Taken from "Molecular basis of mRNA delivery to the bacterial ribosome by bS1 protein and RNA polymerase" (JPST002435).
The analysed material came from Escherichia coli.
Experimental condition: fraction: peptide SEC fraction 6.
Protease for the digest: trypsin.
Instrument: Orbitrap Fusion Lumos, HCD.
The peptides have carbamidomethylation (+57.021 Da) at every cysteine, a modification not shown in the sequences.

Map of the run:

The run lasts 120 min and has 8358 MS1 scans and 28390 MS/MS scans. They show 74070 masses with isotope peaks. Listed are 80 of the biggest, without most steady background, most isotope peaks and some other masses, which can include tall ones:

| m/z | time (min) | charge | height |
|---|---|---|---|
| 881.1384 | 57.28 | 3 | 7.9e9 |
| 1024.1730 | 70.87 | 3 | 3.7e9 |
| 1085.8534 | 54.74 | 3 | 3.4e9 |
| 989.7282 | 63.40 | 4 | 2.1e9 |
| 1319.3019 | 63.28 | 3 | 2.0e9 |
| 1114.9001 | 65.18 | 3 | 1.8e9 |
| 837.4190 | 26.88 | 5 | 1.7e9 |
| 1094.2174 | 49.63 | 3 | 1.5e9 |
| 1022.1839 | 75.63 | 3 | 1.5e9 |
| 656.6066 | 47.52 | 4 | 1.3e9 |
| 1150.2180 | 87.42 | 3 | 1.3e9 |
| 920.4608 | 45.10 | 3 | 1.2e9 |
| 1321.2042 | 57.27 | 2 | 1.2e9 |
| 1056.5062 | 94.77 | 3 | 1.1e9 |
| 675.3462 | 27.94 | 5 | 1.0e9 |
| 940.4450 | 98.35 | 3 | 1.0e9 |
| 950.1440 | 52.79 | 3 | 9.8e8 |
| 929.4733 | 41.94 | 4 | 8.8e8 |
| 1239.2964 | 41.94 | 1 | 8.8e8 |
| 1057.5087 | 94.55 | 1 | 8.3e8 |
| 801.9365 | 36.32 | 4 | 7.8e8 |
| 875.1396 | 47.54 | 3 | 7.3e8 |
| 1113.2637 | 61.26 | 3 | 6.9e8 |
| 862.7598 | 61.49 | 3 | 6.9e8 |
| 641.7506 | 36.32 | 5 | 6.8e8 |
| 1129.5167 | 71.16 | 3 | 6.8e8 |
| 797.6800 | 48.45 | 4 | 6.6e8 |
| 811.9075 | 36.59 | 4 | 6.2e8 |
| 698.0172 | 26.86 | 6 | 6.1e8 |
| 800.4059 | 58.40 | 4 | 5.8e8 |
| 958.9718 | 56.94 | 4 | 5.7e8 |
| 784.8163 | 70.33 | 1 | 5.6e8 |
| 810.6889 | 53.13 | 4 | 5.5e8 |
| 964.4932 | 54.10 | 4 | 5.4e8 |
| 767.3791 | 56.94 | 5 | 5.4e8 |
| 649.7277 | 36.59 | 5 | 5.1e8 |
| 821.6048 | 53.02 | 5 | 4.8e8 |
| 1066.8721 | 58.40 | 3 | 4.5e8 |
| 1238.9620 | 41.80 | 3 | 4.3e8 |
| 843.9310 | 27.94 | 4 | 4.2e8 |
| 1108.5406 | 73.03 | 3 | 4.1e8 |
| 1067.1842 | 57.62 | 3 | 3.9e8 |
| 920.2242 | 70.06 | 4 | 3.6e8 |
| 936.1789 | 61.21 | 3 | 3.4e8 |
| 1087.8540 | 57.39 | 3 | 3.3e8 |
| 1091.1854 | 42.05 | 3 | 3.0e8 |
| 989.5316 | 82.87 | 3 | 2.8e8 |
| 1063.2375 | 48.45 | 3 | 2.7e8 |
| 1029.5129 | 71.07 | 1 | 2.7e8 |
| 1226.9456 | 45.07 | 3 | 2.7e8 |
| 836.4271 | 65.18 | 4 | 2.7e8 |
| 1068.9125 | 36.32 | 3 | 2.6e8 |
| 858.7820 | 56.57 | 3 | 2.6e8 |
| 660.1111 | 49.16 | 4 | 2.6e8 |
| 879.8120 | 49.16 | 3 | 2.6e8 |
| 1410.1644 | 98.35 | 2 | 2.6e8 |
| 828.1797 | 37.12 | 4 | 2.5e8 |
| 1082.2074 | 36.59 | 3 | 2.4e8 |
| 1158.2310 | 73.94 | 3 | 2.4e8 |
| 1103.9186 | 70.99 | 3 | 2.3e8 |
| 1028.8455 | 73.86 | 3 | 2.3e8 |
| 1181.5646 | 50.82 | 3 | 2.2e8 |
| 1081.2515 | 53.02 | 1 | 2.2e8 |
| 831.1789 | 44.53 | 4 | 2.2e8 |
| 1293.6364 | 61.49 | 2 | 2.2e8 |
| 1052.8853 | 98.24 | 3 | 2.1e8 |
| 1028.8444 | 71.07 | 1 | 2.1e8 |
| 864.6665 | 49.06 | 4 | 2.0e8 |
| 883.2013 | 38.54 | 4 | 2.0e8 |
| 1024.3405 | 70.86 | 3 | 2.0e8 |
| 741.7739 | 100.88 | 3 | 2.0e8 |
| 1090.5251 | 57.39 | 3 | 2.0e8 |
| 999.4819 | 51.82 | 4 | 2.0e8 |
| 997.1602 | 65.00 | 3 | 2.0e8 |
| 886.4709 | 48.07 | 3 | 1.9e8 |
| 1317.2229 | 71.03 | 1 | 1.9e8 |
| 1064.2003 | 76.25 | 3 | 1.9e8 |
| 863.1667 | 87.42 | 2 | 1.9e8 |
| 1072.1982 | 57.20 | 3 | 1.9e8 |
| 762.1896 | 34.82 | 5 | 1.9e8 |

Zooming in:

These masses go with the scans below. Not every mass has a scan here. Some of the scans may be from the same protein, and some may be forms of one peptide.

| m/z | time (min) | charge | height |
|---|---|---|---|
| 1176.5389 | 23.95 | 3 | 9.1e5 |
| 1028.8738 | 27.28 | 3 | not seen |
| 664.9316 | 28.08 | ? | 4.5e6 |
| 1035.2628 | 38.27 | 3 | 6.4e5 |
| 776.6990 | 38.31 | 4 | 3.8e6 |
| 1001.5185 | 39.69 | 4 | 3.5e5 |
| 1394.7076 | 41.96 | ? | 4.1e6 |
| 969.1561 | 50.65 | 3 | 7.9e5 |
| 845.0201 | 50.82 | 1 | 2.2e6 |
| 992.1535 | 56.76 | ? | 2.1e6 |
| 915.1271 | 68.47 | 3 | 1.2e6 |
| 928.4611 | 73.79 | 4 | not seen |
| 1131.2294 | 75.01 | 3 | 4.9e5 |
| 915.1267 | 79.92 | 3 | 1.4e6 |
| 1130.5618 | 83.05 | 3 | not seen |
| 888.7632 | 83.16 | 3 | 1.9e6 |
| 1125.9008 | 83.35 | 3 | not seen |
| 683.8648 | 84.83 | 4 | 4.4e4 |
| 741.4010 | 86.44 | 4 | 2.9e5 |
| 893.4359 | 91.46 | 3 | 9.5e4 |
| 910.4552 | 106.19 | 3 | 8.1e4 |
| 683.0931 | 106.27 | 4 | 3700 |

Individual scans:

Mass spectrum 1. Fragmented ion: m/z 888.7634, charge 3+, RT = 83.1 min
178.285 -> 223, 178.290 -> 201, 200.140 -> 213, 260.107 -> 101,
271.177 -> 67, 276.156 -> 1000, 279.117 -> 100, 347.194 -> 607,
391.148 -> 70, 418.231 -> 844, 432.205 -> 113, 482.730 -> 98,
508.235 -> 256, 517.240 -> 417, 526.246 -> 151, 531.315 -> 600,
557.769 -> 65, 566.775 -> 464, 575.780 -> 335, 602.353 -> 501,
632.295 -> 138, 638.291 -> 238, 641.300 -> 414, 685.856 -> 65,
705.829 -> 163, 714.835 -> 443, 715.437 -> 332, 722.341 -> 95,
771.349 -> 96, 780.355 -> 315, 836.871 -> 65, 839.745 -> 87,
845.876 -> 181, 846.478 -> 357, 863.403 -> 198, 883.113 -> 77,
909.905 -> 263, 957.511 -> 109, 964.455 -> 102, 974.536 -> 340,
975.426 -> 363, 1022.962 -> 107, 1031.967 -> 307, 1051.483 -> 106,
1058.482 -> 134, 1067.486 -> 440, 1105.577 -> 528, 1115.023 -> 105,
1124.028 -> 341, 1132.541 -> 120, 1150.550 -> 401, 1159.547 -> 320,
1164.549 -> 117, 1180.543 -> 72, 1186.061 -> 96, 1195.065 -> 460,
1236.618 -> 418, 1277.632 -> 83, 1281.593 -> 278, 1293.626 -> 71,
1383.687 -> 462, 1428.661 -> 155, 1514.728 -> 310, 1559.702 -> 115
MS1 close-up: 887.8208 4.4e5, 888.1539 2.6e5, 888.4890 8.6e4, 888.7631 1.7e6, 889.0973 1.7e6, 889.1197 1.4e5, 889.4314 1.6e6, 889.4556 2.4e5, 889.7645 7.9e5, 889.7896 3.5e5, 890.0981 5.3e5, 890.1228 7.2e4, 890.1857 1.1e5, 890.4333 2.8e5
Fragment annotation: 200.140 (internal AK); 260.107 (internal MQ); 271.177 (internal AAK); 276.156 (y2); 279.117 (internal MF); 347.194 (y3); 391.148 (internal MMQ); 418.231 (y4); 432.205 (b9++); 482.730 (b10++); 517.240 (b11-H2O++); 526.246 (b11++); 531.315 (y5); 566.775 (b12-H2O++); 575.780 (b12++); 602.353 (y6); 632.295 (b13-H2O++); 638.291 (b6); 641.300 (b13++); 705.829 (b14-H2O++); 714.835 (b14++); 715.437 (y7); 771.349 (b15-H2O++); 780.355 (b15++); 836.871 (b16-H2O++); 845.876 (b16++); 846.478 (y8); 863.403 (b9); 909.905 (b17++); 957.511 (y9-NH3); 964.455 (b10); 974.536 (y9); 975.426 (b18++); 1022.962 (b19-H2O++); 1031.967 (b19++); 1051.483 (b11); 1058.482 (b20-H2O++); 1067.486 (b20++); 1105.577 (y10); 1115.023 (b21-H2O++); 1124.028 (b21++); 1132.541 (b12-H2O); 1150.550 (b12); 1159.547 (b22++); 1186.061 (b23-H2O++); 1195.065 (b23++); 1236.618 (y11); 1281.593 (b13); 1383.687 (y12); 1428.661 (b14); 1514.728 (y13); 1559.702 (b15)
Possible peptides:
1. SIGHQDPGATSVMFMMQMLALAAKE: confident, 99%

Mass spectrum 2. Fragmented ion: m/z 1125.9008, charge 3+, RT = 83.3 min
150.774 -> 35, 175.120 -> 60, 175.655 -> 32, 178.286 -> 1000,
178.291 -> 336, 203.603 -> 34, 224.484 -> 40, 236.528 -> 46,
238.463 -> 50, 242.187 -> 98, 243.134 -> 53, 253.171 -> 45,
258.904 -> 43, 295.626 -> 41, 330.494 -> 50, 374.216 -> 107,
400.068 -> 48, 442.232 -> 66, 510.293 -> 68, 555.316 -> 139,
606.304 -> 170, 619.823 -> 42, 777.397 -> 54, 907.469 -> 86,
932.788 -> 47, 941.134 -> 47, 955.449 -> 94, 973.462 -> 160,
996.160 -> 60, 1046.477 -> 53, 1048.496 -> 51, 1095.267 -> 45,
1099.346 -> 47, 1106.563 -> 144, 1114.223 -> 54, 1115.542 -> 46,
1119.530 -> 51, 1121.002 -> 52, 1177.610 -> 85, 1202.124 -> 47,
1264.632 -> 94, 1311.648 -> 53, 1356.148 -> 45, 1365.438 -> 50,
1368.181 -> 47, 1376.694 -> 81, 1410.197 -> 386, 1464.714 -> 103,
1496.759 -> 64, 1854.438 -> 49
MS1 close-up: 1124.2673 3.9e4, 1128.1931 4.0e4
Fragment annotation: 175.120 (y1); 374.216 (y3); 510.293 (internal PVALE); 606.304 (y5); 907.469 (y8); 955.449 (b9-H2O); 973.462 (b9); 1106.563 (y10); 1177.610 (y11); 1202.124 (y24++); 1264.632 (y12); 1464.714 (y14)
Possible peptides:
1. QSSEQNLSVPVALEAASSIAESAAQSTITMQAR: probable, 90%

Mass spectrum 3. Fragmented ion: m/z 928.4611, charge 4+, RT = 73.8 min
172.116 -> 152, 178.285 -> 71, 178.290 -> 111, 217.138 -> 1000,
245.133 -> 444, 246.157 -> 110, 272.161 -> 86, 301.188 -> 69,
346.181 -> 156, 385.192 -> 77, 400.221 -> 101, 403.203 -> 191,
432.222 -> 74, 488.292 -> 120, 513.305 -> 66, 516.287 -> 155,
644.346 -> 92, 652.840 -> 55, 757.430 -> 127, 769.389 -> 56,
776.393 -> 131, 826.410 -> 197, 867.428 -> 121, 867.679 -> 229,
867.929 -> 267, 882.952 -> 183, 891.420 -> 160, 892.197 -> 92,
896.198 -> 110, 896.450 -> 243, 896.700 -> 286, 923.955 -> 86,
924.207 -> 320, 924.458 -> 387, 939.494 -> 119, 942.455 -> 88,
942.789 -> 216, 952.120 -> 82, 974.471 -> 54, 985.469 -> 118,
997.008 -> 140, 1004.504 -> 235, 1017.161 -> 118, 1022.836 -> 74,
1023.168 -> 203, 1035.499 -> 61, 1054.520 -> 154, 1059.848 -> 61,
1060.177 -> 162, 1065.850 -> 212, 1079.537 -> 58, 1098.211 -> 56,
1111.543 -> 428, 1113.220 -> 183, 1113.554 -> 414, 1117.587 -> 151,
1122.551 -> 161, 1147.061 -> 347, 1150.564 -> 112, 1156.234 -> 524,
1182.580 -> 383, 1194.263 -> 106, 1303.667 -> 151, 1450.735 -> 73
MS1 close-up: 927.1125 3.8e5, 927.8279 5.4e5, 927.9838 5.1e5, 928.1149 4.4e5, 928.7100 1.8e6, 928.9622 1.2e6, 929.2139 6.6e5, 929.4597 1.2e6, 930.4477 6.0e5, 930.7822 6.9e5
Fragment annotation: 644.346 (b6); 757.430 (b7); 896.450 (y30++++); 896.700 (y30++++ isotope); 923.955 (precursor-H2O++++); 924.207 (precursor-NH3++++); 924.458 (precursor-NH3++++ isotope); 985.469 (y24+++); 997.008 (b17++); 1004.504 (y8); 1023.168 (y25+++); 1054.520 (b18++); 1117.587 (y9)
Possible peptides:
1. QVGVPYIIVFLNKCDM[+15.9949]VDDEELLELVEMEVR: possible, 55%

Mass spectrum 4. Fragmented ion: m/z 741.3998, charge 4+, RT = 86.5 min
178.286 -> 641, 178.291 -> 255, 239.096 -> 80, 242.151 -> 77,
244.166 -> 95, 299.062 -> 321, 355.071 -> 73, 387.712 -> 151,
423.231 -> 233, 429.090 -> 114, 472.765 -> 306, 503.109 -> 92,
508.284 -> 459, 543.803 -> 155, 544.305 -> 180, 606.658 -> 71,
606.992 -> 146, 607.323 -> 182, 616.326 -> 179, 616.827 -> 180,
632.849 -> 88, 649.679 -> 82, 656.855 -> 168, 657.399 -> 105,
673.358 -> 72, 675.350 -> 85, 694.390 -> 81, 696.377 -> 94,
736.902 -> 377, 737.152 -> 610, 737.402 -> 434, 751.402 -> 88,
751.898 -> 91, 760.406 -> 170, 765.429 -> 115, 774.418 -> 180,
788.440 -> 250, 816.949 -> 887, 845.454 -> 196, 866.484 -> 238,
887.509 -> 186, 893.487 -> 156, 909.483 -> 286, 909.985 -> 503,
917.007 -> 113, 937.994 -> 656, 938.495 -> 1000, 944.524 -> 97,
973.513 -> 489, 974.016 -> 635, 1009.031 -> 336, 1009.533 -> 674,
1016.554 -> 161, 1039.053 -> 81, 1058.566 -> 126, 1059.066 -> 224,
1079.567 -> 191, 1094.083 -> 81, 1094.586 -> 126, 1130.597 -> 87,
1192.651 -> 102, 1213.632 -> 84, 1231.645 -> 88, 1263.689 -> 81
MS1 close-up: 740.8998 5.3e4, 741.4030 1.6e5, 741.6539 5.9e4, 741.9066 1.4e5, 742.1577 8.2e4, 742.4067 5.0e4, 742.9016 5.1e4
Fragment annotation: 244.166 (y2); 657.399 (b6); 694.390 (y6); 696.377 (y12++); 736.902 (precursor-H2O++++); 737.152 (precursor-NH3++++); 737.402 (precursor-NH3++++ isotope); 751.402 (y13-H2O++); 751.898 (y13-NH3++); 760.406 (y13++); 765.429 (y7); 788.440 (b7); 816.949 (y14++); 866.484 (y15++); 887.509 (b8); 893.487 (y8); 917.007 (y16++); 1016.554 (b9); 1079.567 (y9); 1130.597 (b10); 1192.651 (y10); 1213.632 (b11-H2O); 1231.645 (b11); 1263.689 (y11)
Possible peptides:
1. LPLLGYMVENTVLQQALWQALEAHPK: probable, 90%
Probable co-eluting peptide: FGVSAAAAVAVAAGPVEAAEEKTEFDVILK, 4+, precursor 740.90. Ions: 675.350 (b8); 774.418 (b9); 845.454 (b10); 944.524 (b11)

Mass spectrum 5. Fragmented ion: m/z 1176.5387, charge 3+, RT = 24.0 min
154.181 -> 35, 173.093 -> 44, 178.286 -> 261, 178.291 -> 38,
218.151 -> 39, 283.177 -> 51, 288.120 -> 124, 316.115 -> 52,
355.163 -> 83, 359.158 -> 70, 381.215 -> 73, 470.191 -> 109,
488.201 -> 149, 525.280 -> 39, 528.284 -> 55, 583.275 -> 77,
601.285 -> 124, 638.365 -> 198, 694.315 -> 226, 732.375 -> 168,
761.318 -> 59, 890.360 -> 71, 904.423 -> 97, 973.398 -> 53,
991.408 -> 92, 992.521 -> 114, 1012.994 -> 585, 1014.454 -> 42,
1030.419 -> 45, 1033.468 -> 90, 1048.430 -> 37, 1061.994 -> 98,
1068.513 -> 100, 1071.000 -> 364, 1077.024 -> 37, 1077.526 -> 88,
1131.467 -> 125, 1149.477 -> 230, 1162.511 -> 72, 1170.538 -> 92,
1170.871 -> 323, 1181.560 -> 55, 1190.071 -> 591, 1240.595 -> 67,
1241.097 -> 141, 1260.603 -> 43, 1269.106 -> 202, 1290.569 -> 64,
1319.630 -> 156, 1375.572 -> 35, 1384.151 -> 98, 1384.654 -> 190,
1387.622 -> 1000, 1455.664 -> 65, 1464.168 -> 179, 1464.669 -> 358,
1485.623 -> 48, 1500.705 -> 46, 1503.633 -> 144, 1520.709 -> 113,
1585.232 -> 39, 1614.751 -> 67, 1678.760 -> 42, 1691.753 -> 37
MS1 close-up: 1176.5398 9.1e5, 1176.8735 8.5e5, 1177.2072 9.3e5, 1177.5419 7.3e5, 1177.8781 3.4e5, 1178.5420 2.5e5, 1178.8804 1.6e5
Fragment annotation: 173.093 (b2); 218.151 (y2); 283.177 (internal PGK); 288.120 (b3); 316.115 (internal DAE); 355.163 (internal PEQ); 359.158 (b4); 381.215 (y3); 470.191 (b5-H2O); 488.201 (b5); 525.280 (internal PGKQN); 528.284 (y4); 583.275 (b6-H2O); 601.285 (b6); 638.365 (internal PGKQNL); 694.315 (y13++); 732.375 (y6); 761.318 (b7); 890.360 (b8); 904.423 (y8); 973.398 (b9-H2O); 991.408 (b9); 1012.994 (y19++); 1014.454 (b19++); 1030.419 (b10-H2O); 1033.468 (y9); 1048.430 (b10); 1061.994 (b20-H2O++); 1068.513 (y20-NH3++); 1071.000 (b20++); 1077.024 (y20++); 1077.526 (y20++ isotope); 1131.467 (b11-H2O); 1149.477 (b11); 1162.511 (y10); 1170.538 (precursor-H2O+++); 1170.871 (precursor-NH3+++); 1181.560 (y22-NH3++); 1190.071 (y22++); 1240.595 (y23++); 1241.097 (y23++ isotope); 1260.603 (y24-NH3++); 1269.106 (y24++); 1290.569 (y12); 1319.630 (y25++); 1375.572 (b13); 1384.151 (y26++); 1384.654 (y26++ isotope); 1387.622 (y13); 1455.664 (y27-NH3++); 1464.168 (y27++); 1464.669 (y27++ isotope); 1485.623 (b14-H2O); 1500.705 (y14); 1503.633 (b14); 1520.709 (y28++); 1585.232 (y29++); 1614.751 (y15)
Possible peptides:
1. TADAELCETGTPEQPGKQNLPGAEEGDGFFYAK: confident, 99%

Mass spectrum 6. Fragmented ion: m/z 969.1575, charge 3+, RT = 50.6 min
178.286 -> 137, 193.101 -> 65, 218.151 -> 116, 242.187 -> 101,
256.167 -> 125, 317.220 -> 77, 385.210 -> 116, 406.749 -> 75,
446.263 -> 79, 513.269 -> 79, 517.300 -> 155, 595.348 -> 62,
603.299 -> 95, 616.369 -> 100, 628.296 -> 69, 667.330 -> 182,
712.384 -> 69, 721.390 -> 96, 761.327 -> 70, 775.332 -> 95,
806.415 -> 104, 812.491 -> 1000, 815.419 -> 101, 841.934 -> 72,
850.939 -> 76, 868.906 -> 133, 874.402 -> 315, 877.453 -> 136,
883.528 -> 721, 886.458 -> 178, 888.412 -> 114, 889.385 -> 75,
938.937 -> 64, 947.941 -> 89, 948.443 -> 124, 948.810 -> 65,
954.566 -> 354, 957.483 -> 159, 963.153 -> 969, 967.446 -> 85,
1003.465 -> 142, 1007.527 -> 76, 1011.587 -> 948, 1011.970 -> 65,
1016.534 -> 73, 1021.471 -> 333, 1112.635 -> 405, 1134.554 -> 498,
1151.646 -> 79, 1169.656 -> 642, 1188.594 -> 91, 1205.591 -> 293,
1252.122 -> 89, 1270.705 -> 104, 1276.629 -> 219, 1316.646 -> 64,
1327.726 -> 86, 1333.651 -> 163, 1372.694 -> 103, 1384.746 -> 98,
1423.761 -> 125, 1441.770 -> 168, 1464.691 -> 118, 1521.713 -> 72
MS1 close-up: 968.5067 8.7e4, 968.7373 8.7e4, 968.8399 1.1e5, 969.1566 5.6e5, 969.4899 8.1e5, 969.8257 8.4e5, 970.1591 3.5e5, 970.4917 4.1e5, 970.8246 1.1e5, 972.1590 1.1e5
Fragment annotation: 218.151 (y2); 256.167 (b3); 317.220 (y3); 385.210 (b4); 406.749 (y8++); 446.263 (y4); 513.269 (b6); 517.300 (y5); 595.348 (internal PVVAEV); 616.369 (y6); 628.296 (b7); 712.384 (y17-H2O++); 721.390 (y17++); 775.332 (b8); 806.415 (y19-H2O++); 812.491 (y8); 815.419 (y19++); 841.934 (y20-H2O++); 850.939 (y20++); 874.402 (b9); 877.453 (y21-H2O++); 883.528 (y9); 886.458 (y21++); 954.566 (y10); 963.153 (precursor-H2O+++); 1003.465 (b10-H2O); 1007.527 (y23-H2O++); 1011.587 (y11); 1016.534 (y23++); 1021.471 (b10); 1112.635 (y12); 1134.554 (b11); 1151.646 (y13-H2O); 1169.656 (y13); 1188.594 (y26-NH3++); 1205.591 (b12); 1252.122 (y28-H2O++); 1270.705 (y14); 1276.629 (b13); 1316.646 (y29-H2O++); 1327.726 (y15); 1333.651 (b14); 1384.746 (y16); 1423.761 (y17-H2O); 1441.770 (y17); 1464.691 (b15); 1521.713 (b16)
Possible peptides:
1. AALEGADM[+15.9949]VFIAAGMGGGTGTGAAPVVAEVAK: confident, 99%

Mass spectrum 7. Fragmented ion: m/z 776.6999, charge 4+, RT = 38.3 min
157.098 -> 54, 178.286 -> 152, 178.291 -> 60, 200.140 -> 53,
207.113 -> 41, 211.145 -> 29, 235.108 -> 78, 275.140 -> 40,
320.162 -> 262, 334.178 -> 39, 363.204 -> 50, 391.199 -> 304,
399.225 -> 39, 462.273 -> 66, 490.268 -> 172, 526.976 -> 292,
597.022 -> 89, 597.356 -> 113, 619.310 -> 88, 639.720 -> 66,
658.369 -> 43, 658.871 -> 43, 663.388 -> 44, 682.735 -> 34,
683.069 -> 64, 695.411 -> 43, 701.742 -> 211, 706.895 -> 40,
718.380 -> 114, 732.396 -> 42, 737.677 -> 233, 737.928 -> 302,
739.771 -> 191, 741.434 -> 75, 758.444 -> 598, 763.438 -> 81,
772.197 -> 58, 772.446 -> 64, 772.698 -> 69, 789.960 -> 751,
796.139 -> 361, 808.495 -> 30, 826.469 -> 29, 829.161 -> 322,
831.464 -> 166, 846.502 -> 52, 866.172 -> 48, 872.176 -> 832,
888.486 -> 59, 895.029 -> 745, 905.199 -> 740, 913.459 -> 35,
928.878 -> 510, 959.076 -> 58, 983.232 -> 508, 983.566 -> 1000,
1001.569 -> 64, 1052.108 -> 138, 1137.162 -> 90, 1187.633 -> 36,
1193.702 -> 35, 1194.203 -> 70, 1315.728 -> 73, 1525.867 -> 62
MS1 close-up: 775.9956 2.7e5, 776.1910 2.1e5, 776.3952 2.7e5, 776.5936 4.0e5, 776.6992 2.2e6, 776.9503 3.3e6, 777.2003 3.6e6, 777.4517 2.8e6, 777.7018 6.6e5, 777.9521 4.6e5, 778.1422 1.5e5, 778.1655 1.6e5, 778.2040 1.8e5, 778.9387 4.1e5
Fragment annotation: 157.098 (b2); 207.113 (internal YA-CO); 211.145 (internal PL); 235.108 (internal YA); 320.162 (b3); 334.178 (internal VYA); 363.204 (a4); 391.199 (b4); 399.225 (internal AVEV); 462.273 (a5); 490.268 (b5); 526.976 (y16+++); 597.022 (y18+++); 597.356 (y18+++ isotope); 619.310 (b6); 639.720 (y19+++); 658.369 (b13++); 658.871 (b13++ isotope); 663.388 (y13++); 682.735 (y20+++); 683.069 (y20+++ isotope); 701.742 (y21+++); 706.895 (b14++); 718.380 (b7); 737.677 (y29++++); 737.928 (y29++++ isotope); 741.434 (y15++); 758.444 (y23+++); 763.438 (b15++); 772.197 (precursor-H2O++++); 772.446 (precursor-NH3++++); 772.698 (precursor-NH3++++ isotope); 789.960 (y16++); 796.139 (y24+++); 829.161 (y25+++); 831.464 (b8); 846.502 (y17++); 872.176 (y26+++); 888.486 (b9); 895.029 (y18++); 905.199 (y27+++); 928.878 (y28+++); 959.076 (y19++); 983.232 (y29+++); 983.566 (b10-H2O); 1001.569 (b10); 1052.108 (y21++); 1137.162 (y23++); 1187.633 (b12); 1193.702 (y24++); 1194.203 (y24++ isotope); 1315.728 (b13); 1525.867 (b15)
Possible peptides:
1. GVYAVEVLGLGEKPLPGVANIGTRPTVAGIR: confident, 99%

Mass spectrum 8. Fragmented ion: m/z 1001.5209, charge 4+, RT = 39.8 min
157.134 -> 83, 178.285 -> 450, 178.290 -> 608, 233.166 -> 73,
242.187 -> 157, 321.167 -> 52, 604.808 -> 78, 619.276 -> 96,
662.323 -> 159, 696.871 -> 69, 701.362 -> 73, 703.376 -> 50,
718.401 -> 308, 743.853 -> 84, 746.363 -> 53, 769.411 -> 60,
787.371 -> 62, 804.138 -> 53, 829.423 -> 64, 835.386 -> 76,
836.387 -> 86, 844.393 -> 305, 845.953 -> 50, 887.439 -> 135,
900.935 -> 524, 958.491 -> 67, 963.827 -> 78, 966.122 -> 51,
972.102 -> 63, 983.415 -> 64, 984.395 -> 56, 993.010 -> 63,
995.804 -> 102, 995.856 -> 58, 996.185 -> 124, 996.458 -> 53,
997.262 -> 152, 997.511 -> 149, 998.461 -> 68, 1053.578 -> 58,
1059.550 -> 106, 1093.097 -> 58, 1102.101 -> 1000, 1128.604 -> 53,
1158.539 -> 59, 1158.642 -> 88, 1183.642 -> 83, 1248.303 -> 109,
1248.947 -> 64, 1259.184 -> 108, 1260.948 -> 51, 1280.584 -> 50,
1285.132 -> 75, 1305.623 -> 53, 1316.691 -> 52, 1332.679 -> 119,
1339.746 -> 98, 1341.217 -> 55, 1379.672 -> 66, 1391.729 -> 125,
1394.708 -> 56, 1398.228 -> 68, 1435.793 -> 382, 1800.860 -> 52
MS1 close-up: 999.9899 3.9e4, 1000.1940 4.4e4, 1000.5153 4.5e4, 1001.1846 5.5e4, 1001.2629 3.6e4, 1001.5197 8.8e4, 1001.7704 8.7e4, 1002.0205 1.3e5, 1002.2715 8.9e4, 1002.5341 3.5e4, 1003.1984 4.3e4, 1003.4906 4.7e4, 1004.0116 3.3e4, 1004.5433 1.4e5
Fragment annotation: 233.166 (a2); 604.808 (b10++); 662.323 (b11++); 701.362 (y6); 718.401 (y14++); 743.853 (b12++); 787.371 (b13++); 829.423 (b7); 835.386 (b14-H2O++); 844.393 (b14++); 900.935 (b15++); 997.262 (precursor-NH3++++); 997.511 (precursor-NH3++++ isotope); 1053.578 (y20++); 1093.097 (y21-H2O++); 1102.101 (y21++); 1128.604 (y11); 1158.642 (y22++); 1248.303 (y34+++); 1259.184 (y24++); 1305.623 (b11-H2O); 1398.228 (y26++); 1435.793 (y14); 1800.860 (b15)
Possible peptides:
1. LFNNKPDEHLDYSNIPTVVFSHPPIGTVGLTEPQAR: probable, 90%

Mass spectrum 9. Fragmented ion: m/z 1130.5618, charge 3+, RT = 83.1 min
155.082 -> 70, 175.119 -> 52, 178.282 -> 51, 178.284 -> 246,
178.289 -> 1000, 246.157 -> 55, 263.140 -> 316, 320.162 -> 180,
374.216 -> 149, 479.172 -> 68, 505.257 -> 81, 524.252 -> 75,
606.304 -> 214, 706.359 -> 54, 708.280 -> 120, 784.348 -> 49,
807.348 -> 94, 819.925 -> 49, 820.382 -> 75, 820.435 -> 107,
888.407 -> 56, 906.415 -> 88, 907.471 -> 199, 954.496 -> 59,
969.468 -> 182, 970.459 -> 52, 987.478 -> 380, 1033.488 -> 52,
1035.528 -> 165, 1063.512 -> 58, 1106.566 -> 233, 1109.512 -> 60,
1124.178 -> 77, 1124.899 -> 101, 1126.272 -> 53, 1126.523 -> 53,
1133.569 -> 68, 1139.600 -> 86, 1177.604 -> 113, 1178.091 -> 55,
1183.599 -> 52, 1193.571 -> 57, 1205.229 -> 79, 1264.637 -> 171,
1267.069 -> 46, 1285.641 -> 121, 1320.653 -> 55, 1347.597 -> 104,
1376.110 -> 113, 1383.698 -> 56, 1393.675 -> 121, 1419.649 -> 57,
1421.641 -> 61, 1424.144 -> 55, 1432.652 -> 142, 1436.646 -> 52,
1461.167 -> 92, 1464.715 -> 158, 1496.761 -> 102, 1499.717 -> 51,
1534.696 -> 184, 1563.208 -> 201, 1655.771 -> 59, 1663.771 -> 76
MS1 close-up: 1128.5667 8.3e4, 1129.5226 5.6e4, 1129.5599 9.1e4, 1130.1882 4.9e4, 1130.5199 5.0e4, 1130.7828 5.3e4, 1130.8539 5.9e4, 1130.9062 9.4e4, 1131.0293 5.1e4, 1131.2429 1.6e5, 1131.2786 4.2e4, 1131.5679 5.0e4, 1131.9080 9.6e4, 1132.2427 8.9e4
Compared with scan 2, this peptide measures about 13.98 Da heavier. Shared peaks include scan 2's y1, y3, y5, y8, y10, y11, y12 and y14.
Fragment annotation: 175.119 (y1); 246.157 (y2); 374.216 (y3); 505.257 (y4); 606.304 (y5); 784.348 (b7-NH3); 820.435 (y7); 888.407 (b8); 907.471 (y8); 969.468 (b9-H2O); 970.459 (b9-NH3); 987.478 (b9); 1035.528 (y9); 1106.566 (y10); 1124.899 (precursor-NH3+++); 1177.604 (y11); 1183.599 (b11); 1264.637 (y12); 1393.675 (y13); 1464.715 (y14); 1496.761 (b14)
Possible peptides:
1. QSSE[+14.0157]QNLSVPVALEAASSIAESAAQSTITMQAR: likely, 80%

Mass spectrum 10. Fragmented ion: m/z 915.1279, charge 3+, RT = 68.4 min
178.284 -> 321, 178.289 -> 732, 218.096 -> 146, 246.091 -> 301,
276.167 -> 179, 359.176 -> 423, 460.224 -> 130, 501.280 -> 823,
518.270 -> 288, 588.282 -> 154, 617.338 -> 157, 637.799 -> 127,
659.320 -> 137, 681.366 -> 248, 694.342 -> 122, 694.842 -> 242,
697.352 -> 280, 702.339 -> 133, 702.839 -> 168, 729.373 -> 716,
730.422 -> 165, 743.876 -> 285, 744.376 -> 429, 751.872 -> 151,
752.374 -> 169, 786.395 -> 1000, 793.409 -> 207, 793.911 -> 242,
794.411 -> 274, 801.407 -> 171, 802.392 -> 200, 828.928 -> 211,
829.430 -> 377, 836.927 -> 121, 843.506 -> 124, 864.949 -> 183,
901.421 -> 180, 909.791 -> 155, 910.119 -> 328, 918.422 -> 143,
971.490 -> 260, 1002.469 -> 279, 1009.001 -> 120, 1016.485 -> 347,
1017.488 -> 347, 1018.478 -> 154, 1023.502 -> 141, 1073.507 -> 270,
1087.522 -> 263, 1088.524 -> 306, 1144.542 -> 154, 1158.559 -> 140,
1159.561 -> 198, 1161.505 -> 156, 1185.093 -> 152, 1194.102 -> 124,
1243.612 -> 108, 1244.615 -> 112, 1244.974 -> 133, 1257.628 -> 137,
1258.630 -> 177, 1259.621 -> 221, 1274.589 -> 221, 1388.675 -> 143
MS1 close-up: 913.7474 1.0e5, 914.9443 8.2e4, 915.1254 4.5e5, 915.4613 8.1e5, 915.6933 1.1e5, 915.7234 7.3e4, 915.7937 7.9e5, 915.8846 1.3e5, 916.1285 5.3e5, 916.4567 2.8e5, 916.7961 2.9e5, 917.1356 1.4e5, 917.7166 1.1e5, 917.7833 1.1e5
Fragment annotation: -
Possible peptides: none found

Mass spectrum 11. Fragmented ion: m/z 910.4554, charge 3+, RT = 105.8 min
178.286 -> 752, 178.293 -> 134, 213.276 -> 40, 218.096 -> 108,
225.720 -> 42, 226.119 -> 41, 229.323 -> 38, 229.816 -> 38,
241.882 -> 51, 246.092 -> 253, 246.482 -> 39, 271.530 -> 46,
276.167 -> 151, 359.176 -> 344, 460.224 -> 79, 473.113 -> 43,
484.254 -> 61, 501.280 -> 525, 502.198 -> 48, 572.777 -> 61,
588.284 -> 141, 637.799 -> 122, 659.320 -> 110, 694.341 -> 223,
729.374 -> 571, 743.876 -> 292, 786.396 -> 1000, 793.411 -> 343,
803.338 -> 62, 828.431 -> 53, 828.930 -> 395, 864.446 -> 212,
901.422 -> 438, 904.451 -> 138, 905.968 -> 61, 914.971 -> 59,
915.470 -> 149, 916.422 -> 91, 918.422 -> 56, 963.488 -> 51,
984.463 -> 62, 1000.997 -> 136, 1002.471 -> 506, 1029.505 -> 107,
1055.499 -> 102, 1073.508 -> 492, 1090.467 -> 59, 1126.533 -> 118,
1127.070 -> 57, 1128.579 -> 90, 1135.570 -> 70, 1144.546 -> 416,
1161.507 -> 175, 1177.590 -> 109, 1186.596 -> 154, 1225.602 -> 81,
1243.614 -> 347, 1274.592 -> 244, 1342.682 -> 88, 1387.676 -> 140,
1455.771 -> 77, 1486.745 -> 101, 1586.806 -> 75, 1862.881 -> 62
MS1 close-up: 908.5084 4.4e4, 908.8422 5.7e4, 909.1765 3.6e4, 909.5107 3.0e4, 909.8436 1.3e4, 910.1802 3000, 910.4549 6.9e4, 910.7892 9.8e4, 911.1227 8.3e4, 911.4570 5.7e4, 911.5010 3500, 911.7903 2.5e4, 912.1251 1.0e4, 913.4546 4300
Fragment annotation: 218.096 (a2); 226.119 (internal PQ); 246.092 (b2); 276.167 (y2); 359.176 (b3); 460.224 (b4); 484.254 (y4-NH3); 501.280 (y4); 572.777 (y11++); 588.284 (b6); 659.320 (b7); 729.374 (y6); 786.396 (y7); 901.422 (y8); 904.451 (precursor-H2O+++); 918.422 (b9); 963.488 (y19-NH3++); 984.463 (y9-H2O); 1002.471 (y9); 1055.499 (y10-H2O); 1073.508 (y10); 1090.467 (b11); 1126.533 (y11-H2O); 1135.570 (y23++); 1144.546 (y11); 1161.507 (b12); 1177.590 (y24-NH3++); 1225.602 (y12-H2O); 1243.614 (y12); 1274.592 (b13); 1342.682 (y13); 1387.676 (b14); 1455.771 (y14); 1486.745 (b15)
Possible peptides:
1. NMITGAAQMDGAILVVAATDGPMPQTR: confident, 99%

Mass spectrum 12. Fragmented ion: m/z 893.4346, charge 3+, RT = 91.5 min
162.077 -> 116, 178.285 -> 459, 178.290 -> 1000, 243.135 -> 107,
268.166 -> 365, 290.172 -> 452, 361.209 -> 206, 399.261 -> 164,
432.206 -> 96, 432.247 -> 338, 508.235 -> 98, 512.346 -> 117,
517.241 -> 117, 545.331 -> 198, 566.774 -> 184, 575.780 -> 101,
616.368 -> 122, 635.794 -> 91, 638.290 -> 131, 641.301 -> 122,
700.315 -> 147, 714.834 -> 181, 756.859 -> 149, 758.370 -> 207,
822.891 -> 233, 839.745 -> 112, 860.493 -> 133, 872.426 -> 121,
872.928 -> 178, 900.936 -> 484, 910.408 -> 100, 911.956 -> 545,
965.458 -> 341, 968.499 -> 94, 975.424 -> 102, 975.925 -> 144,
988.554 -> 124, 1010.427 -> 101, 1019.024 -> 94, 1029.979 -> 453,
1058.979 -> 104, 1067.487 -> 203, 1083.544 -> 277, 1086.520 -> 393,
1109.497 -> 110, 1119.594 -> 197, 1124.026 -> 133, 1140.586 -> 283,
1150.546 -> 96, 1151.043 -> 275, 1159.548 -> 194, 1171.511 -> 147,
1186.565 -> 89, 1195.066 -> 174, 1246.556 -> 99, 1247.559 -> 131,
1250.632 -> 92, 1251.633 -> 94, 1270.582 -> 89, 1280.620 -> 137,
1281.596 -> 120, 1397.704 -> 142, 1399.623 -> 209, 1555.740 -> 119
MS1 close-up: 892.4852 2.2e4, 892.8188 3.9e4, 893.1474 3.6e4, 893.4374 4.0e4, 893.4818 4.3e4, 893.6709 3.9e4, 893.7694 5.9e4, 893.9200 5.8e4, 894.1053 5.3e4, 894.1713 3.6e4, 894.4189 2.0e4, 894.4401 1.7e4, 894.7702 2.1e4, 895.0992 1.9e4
Compared with scan 1, this peptide measures about 14.01 Da heavier. Shared peaks include that scan's b13, b13++, b14++, b18++, b20++, b21++, b22++ and b23++. Moved by the same mass: that scan's y2 to 290.172, y3 to 361.209, y4 to 432.247, y5 to 545.331, y6 to 616.368.
Fragment annotation: 162.077 (y1); 290.172 (y2); 361.209 (y3); 432.206 (b9++); 432.247 (y4); 517.241 (b11-H2O++); 545.331 (y5); 566.774 (b12-H2O++); 575.780 (b12++); 616.368 (y6); 638.290 (b6); 641.301 (b13++); 714.834 (b14++); 860.493 (y8); 975.424 (b18++); 975.925 (b18++ isotope); 988.554 (y9); 1058.979 (b20-NH3++); 1067.487 (b20++); 1119.594 (y10); 1124.026 (b21++); 1150.546 (b12); 1151.043 (b22-NH3++); 1159.548 (b22++); 1195.066 (b23++); 1250.632 (y11); 1251.633 (y11 isotope); 1281.596 (b13); 1397.704 (y12)
Possible peptides:
1. SIGHQDPGATSVMFMMQMLALAAKE[+14.0157]: probable, 85%

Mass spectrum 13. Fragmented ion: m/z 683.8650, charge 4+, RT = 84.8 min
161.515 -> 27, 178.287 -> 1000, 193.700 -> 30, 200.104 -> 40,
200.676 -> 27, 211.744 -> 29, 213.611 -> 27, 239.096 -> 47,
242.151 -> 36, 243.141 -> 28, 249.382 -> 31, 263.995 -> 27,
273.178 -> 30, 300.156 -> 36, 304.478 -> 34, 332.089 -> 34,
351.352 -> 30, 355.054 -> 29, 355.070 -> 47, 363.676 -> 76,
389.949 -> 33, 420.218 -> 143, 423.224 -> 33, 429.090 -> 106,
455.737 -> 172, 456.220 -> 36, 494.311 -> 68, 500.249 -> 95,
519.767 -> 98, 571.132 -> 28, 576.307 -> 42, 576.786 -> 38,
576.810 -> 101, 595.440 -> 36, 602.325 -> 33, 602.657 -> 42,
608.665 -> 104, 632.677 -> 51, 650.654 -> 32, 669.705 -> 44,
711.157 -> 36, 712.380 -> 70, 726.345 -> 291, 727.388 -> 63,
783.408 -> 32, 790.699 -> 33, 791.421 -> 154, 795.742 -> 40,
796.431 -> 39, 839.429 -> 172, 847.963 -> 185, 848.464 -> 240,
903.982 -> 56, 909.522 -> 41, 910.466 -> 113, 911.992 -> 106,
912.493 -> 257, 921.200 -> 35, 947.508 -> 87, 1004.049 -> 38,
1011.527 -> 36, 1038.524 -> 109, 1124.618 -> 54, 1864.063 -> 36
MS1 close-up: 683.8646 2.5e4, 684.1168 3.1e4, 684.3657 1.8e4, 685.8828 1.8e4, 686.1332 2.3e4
Fragment annotation: 200.104 (internal AQ); 242.151 (internal QL); 300.156 (internal LDA); 363.676 (b6++); 420.218 (b7++); 455.737 (b8++); 494.311 (y4); 500.249 (b4); 519.767 (b9++); 576.307 (b10++); 669.705 (y17+++); 712.380 (y5); 726.345 (b6); 727.388 (y12++); 791.421 (y13++); 839.429 (b7); 847.963 (y14++); 848.464 (y14++ isotope); 910.466 (b8); 911.992 (y15++); 947.508 (y16++); 1004.049 (y17++); 1011.527 (y8); 1038.524 (b9); 1124.618 (y9)
Possible peptides:
1. DRDIPELAQLQSEILDAIW[+31.9898]PHLK: probable, 90%

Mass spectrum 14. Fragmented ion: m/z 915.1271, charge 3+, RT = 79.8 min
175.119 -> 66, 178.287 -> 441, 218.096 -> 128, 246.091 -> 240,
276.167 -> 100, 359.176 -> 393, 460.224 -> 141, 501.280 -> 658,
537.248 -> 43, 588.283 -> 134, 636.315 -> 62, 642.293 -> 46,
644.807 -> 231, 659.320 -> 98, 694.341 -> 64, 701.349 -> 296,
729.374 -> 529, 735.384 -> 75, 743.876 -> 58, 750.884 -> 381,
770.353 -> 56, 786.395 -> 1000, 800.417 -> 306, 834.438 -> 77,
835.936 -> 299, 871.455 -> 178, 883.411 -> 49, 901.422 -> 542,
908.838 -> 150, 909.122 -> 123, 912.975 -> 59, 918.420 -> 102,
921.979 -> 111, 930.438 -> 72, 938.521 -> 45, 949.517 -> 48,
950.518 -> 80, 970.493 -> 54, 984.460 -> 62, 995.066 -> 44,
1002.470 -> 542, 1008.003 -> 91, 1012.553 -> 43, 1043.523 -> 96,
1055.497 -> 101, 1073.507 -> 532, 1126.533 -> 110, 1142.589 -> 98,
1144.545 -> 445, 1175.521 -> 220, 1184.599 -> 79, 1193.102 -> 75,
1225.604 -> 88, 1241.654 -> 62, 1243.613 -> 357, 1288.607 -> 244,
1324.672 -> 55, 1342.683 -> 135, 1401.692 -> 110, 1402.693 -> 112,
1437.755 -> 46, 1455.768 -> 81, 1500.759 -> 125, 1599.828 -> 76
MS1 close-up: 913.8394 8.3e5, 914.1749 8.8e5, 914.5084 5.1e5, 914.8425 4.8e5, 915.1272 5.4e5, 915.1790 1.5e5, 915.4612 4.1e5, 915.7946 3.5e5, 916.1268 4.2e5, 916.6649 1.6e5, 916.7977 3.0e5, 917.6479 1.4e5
Fragment annotation: -
Possible peptides: no peptide assigned

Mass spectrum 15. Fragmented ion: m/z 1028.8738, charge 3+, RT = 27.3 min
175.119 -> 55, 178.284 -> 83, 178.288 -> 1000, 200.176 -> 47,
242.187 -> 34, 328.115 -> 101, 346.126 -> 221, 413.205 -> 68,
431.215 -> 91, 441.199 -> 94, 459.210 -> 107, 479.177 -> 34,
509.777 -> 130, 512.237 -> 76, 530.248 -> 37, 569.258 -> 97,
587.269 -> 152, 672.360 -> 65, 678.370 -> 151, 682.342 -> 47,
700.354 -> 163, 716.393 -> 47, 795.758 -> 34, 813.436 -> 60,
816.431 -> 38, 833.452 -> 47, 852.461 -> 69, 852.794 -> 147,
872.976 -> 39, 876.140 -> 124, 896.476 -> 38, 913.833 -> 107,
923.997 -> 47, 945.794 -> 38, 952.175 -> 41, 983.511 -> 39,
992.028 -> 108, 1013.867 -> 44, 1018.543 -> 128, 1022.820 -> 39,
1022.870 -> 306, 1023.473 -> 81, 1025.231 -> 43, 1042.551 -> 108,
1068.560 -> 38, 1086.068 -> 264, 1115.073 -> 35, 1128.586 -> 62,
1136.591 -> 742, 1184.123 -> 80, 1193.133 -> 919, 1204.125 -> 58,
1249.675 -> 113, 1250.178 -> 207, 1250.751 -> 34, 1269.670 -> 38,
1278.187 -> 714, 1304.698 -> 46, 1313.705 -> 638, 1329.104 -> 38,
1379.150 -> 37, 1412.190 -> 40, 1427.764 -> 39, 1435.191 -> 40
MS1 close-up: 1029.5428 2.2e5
Fragment annotation: 175.119 (y1); 328.115 (b3-H2O); 346.126 (b3); 431.215 (a4); 441.199 (b4-H2O); 459.210 (b4); 509.777 (y8++); 512.237 (b5-H2O); 530.248 (b5); 569.258 (b6-H2O); 587.269 (b6); 672.360 (a7); 678.370 (y5); 682.342 (b7-H2O); 700.354 (b7); 813.436 (b8); 816.431 (y15++); 872.976 (y16++); 896.476 (b9-H2O); 913.833 (y26+++); 923.997 (b19-H2O++); 952.175 (y27+++); 983.511 (b10-H2O); 992.028 (y18++); 1018.543 (y8); 1022.870 (precursor-H2O+++); 1042.551 (y19++); 1086.068 (y20++); 1136.591 (y21++); 1184.123 (y22-H2O++); 1193.133 (y22++); 1204.125 (b24++); 1249.675 (y23++); 1250.178 (y23++ isotope); 1269.670 (y24-NH3++); 1278.187 (y24++); 1304.698 (y25-H2O++); 1313.705 (y25++); 1427.764 (y27++)
Possible peptides:
1. ETDIAGILTSTHTIALVGASDKPDRPSYR: confident, 99%

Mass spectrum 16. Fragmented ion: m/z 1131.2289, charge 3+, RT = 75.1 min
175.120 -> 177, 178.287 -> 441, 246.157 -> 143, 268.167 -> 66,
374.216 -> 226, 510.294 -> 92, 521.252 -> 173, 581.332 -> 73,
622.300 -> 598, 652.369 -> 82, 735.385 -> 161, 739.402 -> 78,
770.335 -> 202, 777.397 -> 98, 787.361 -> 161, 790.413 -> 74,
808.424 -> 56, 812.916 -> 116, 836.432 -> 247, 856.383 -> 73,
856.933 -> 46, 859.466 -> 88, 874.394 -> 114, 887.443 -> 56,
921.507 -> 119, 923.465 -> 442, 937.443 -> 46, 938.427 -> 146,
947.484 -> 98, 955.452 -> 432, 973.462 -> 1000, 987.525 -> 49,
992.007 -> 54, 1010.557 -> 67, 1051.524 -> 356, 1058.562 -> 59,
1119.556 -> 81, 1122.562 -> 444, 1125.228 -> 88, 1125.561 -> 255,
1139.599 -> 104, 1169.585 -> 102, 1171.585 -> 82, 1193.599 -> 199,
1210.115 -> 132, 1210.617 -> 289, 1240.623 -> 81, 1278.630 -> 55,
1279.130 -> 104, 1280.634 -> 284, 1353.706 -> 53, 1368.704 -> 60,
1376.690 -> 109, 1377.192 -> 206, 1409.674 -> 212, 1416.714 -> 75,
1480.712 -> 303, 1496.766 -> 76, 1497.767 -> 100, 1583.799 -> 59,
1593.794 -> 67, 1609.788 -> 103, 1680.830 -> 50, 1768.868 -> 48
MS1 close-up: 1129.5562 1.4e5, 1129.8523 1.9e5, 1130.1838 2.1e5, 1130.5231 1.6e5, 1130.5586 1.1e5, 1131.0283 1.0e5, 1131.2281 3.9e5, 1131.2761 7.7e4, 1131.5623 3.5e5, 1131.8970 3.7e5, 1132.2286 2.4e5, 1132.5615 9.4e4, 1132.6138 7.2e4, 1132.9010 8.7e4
Compared with scan 2, the neutral mass is about 15.98 Da heavier. The peaks in common include scan 2's b9, y1 and y3. Shifted by that mass: that scan's y5 to 622.300, y8 to 923.465, y10 to 1122.562, y11 to 1193.599, y12 to 1280.634.
Fragment annotation: 175.120 (y1); 246.157 (y2); 268.167 (internal PVA); 374.216 (y3); 510.294 (internal PVALE); 521.252 (y4); 581.332 (internal PVALEA); 622.300 (y5); 735.385 (y6); 770.335 (b7-NH3); 787.361 (b7); 836.432 (y7); 856.383 (b8-H2O); 859.466 (y8-CH4SO); 874.394 (b8); 923.465 (y8); 973.462 (b9); 987.525 (y9-CH4SO); 1051.524 (y9); 1058.562 (y10-CH4SO); 1122.562 (y10); 1125.228 (precursor-H2O+++); 1125.561 (precursor-NH3+++); 1169.585 (b11); 1193.599 (y11); 1210.115 (y24++); 1210.617 (y24++ isotope); 1240.623 (b12); 1280.634 (y12); 1353.706 (b13); 1409.674 (y13); 1416.714 (y14-CH4SO); 1480.712 (y14); 1593.794 (y15); 1680.830 (y16)
Possible peptides:
1. QSSEQNLSVPVALEAASSIAESAAQSTITM[+15.9949]QAR: confident, 99%

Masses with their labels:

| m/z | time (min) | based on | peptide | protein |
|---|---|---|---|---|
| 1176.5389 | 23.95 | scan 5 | TADAELCETGTPEQPGKQNLPGAEEGDGFFYAK | rsmB |
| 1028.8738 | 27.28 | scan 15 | ETDIAGILTSTHTIALVGASDKPDRPSYR | yccU |
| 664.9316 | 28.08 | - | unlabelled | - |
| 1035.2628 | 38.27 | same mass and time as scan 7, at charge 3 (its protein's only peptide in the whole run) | GVYAVEVLGLGEKPLPGVANIGTRPTVAGIR | ribF (rests on one peptide) |
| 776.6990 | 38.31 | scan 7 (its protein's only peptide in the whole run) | GVYAVEVLGLGEKPLPGVANIGTRPTVAGIR | ribF (rests on one peptide) |
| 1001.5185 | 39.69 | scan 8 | LFNNKPDEHLDYSNIPTVVFSHPPIGTVGLTEPQAR | gor |
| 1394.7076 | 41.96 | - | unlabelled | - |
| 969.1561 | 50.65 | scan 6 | AALEGADM[+15.9949]VFIAAGMGGGTGTGAAPVVAEVAK | ftsZ |
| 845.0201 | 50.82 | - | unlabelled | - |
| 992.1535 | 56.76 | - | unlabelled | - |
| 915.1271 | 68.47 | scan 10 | unlabelled | - |
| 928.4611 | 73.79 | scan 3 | QVGVPYIIVFLNKCDM[+15.9949]VDDEELLELVEMEVR (uncertain) | tufA, if the peptide is right |
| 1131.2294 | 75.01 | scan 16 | QSSEQNLSVPVALEAASSIAESAAQSTITM[+15.9949]QAR | dhaL |
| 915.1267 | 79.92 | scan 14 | unlabelled | - |
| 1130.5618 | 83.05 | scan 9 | QSSE[+14.0157]QNLSVPVALEAASSIAESAAQSTITMQAR (uncertain) | dhaL, if the peptide is right |
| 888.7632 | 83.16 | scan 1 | SIGHQDPGATSVMFMMQMLALAAKE | dhaL |
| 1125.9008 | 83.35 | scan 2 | QSSEQNLSVPVALEAASSIAESAAQSTITMQAR | dhaL |
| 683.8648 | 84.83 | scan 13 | DRDIPELAQLQSEILDAIW[+31.9898]PHLK | rsmB |
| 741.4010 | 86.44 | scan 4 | LPLLGYMVENTVLQQALWQALEAHPK | ubiF |
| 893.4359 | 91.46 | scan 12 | SIGHQDPGATSVMFMMQMLALAAKE[+14.0157] | dhaL |
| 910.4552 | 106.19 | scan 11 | NMITGAAQMDGAILVVAATDGPMPQTR | tufA |
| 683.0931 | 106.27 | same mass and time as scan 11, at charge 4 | NMITGAAQMDGAILVVAATDGPMPQTR | tufA |

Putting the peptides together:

- Scans 1, 2, 12 and 16: 2 peptides of PEP-dependent dihydroxyacetone kinase, ADP-binding subunit DhaL (dhaL, P76014). These scans cover residues 143-175 and 186-210 of its 210 residues. Scan 9 may belong here too.
- Scans 5 and 13: 2 peptides of Ribosomal RNA small subunit methyltransferase B (rsmB, Q8XEE5). These scans cover residues 343-365 and 393-425 of its 429 residues.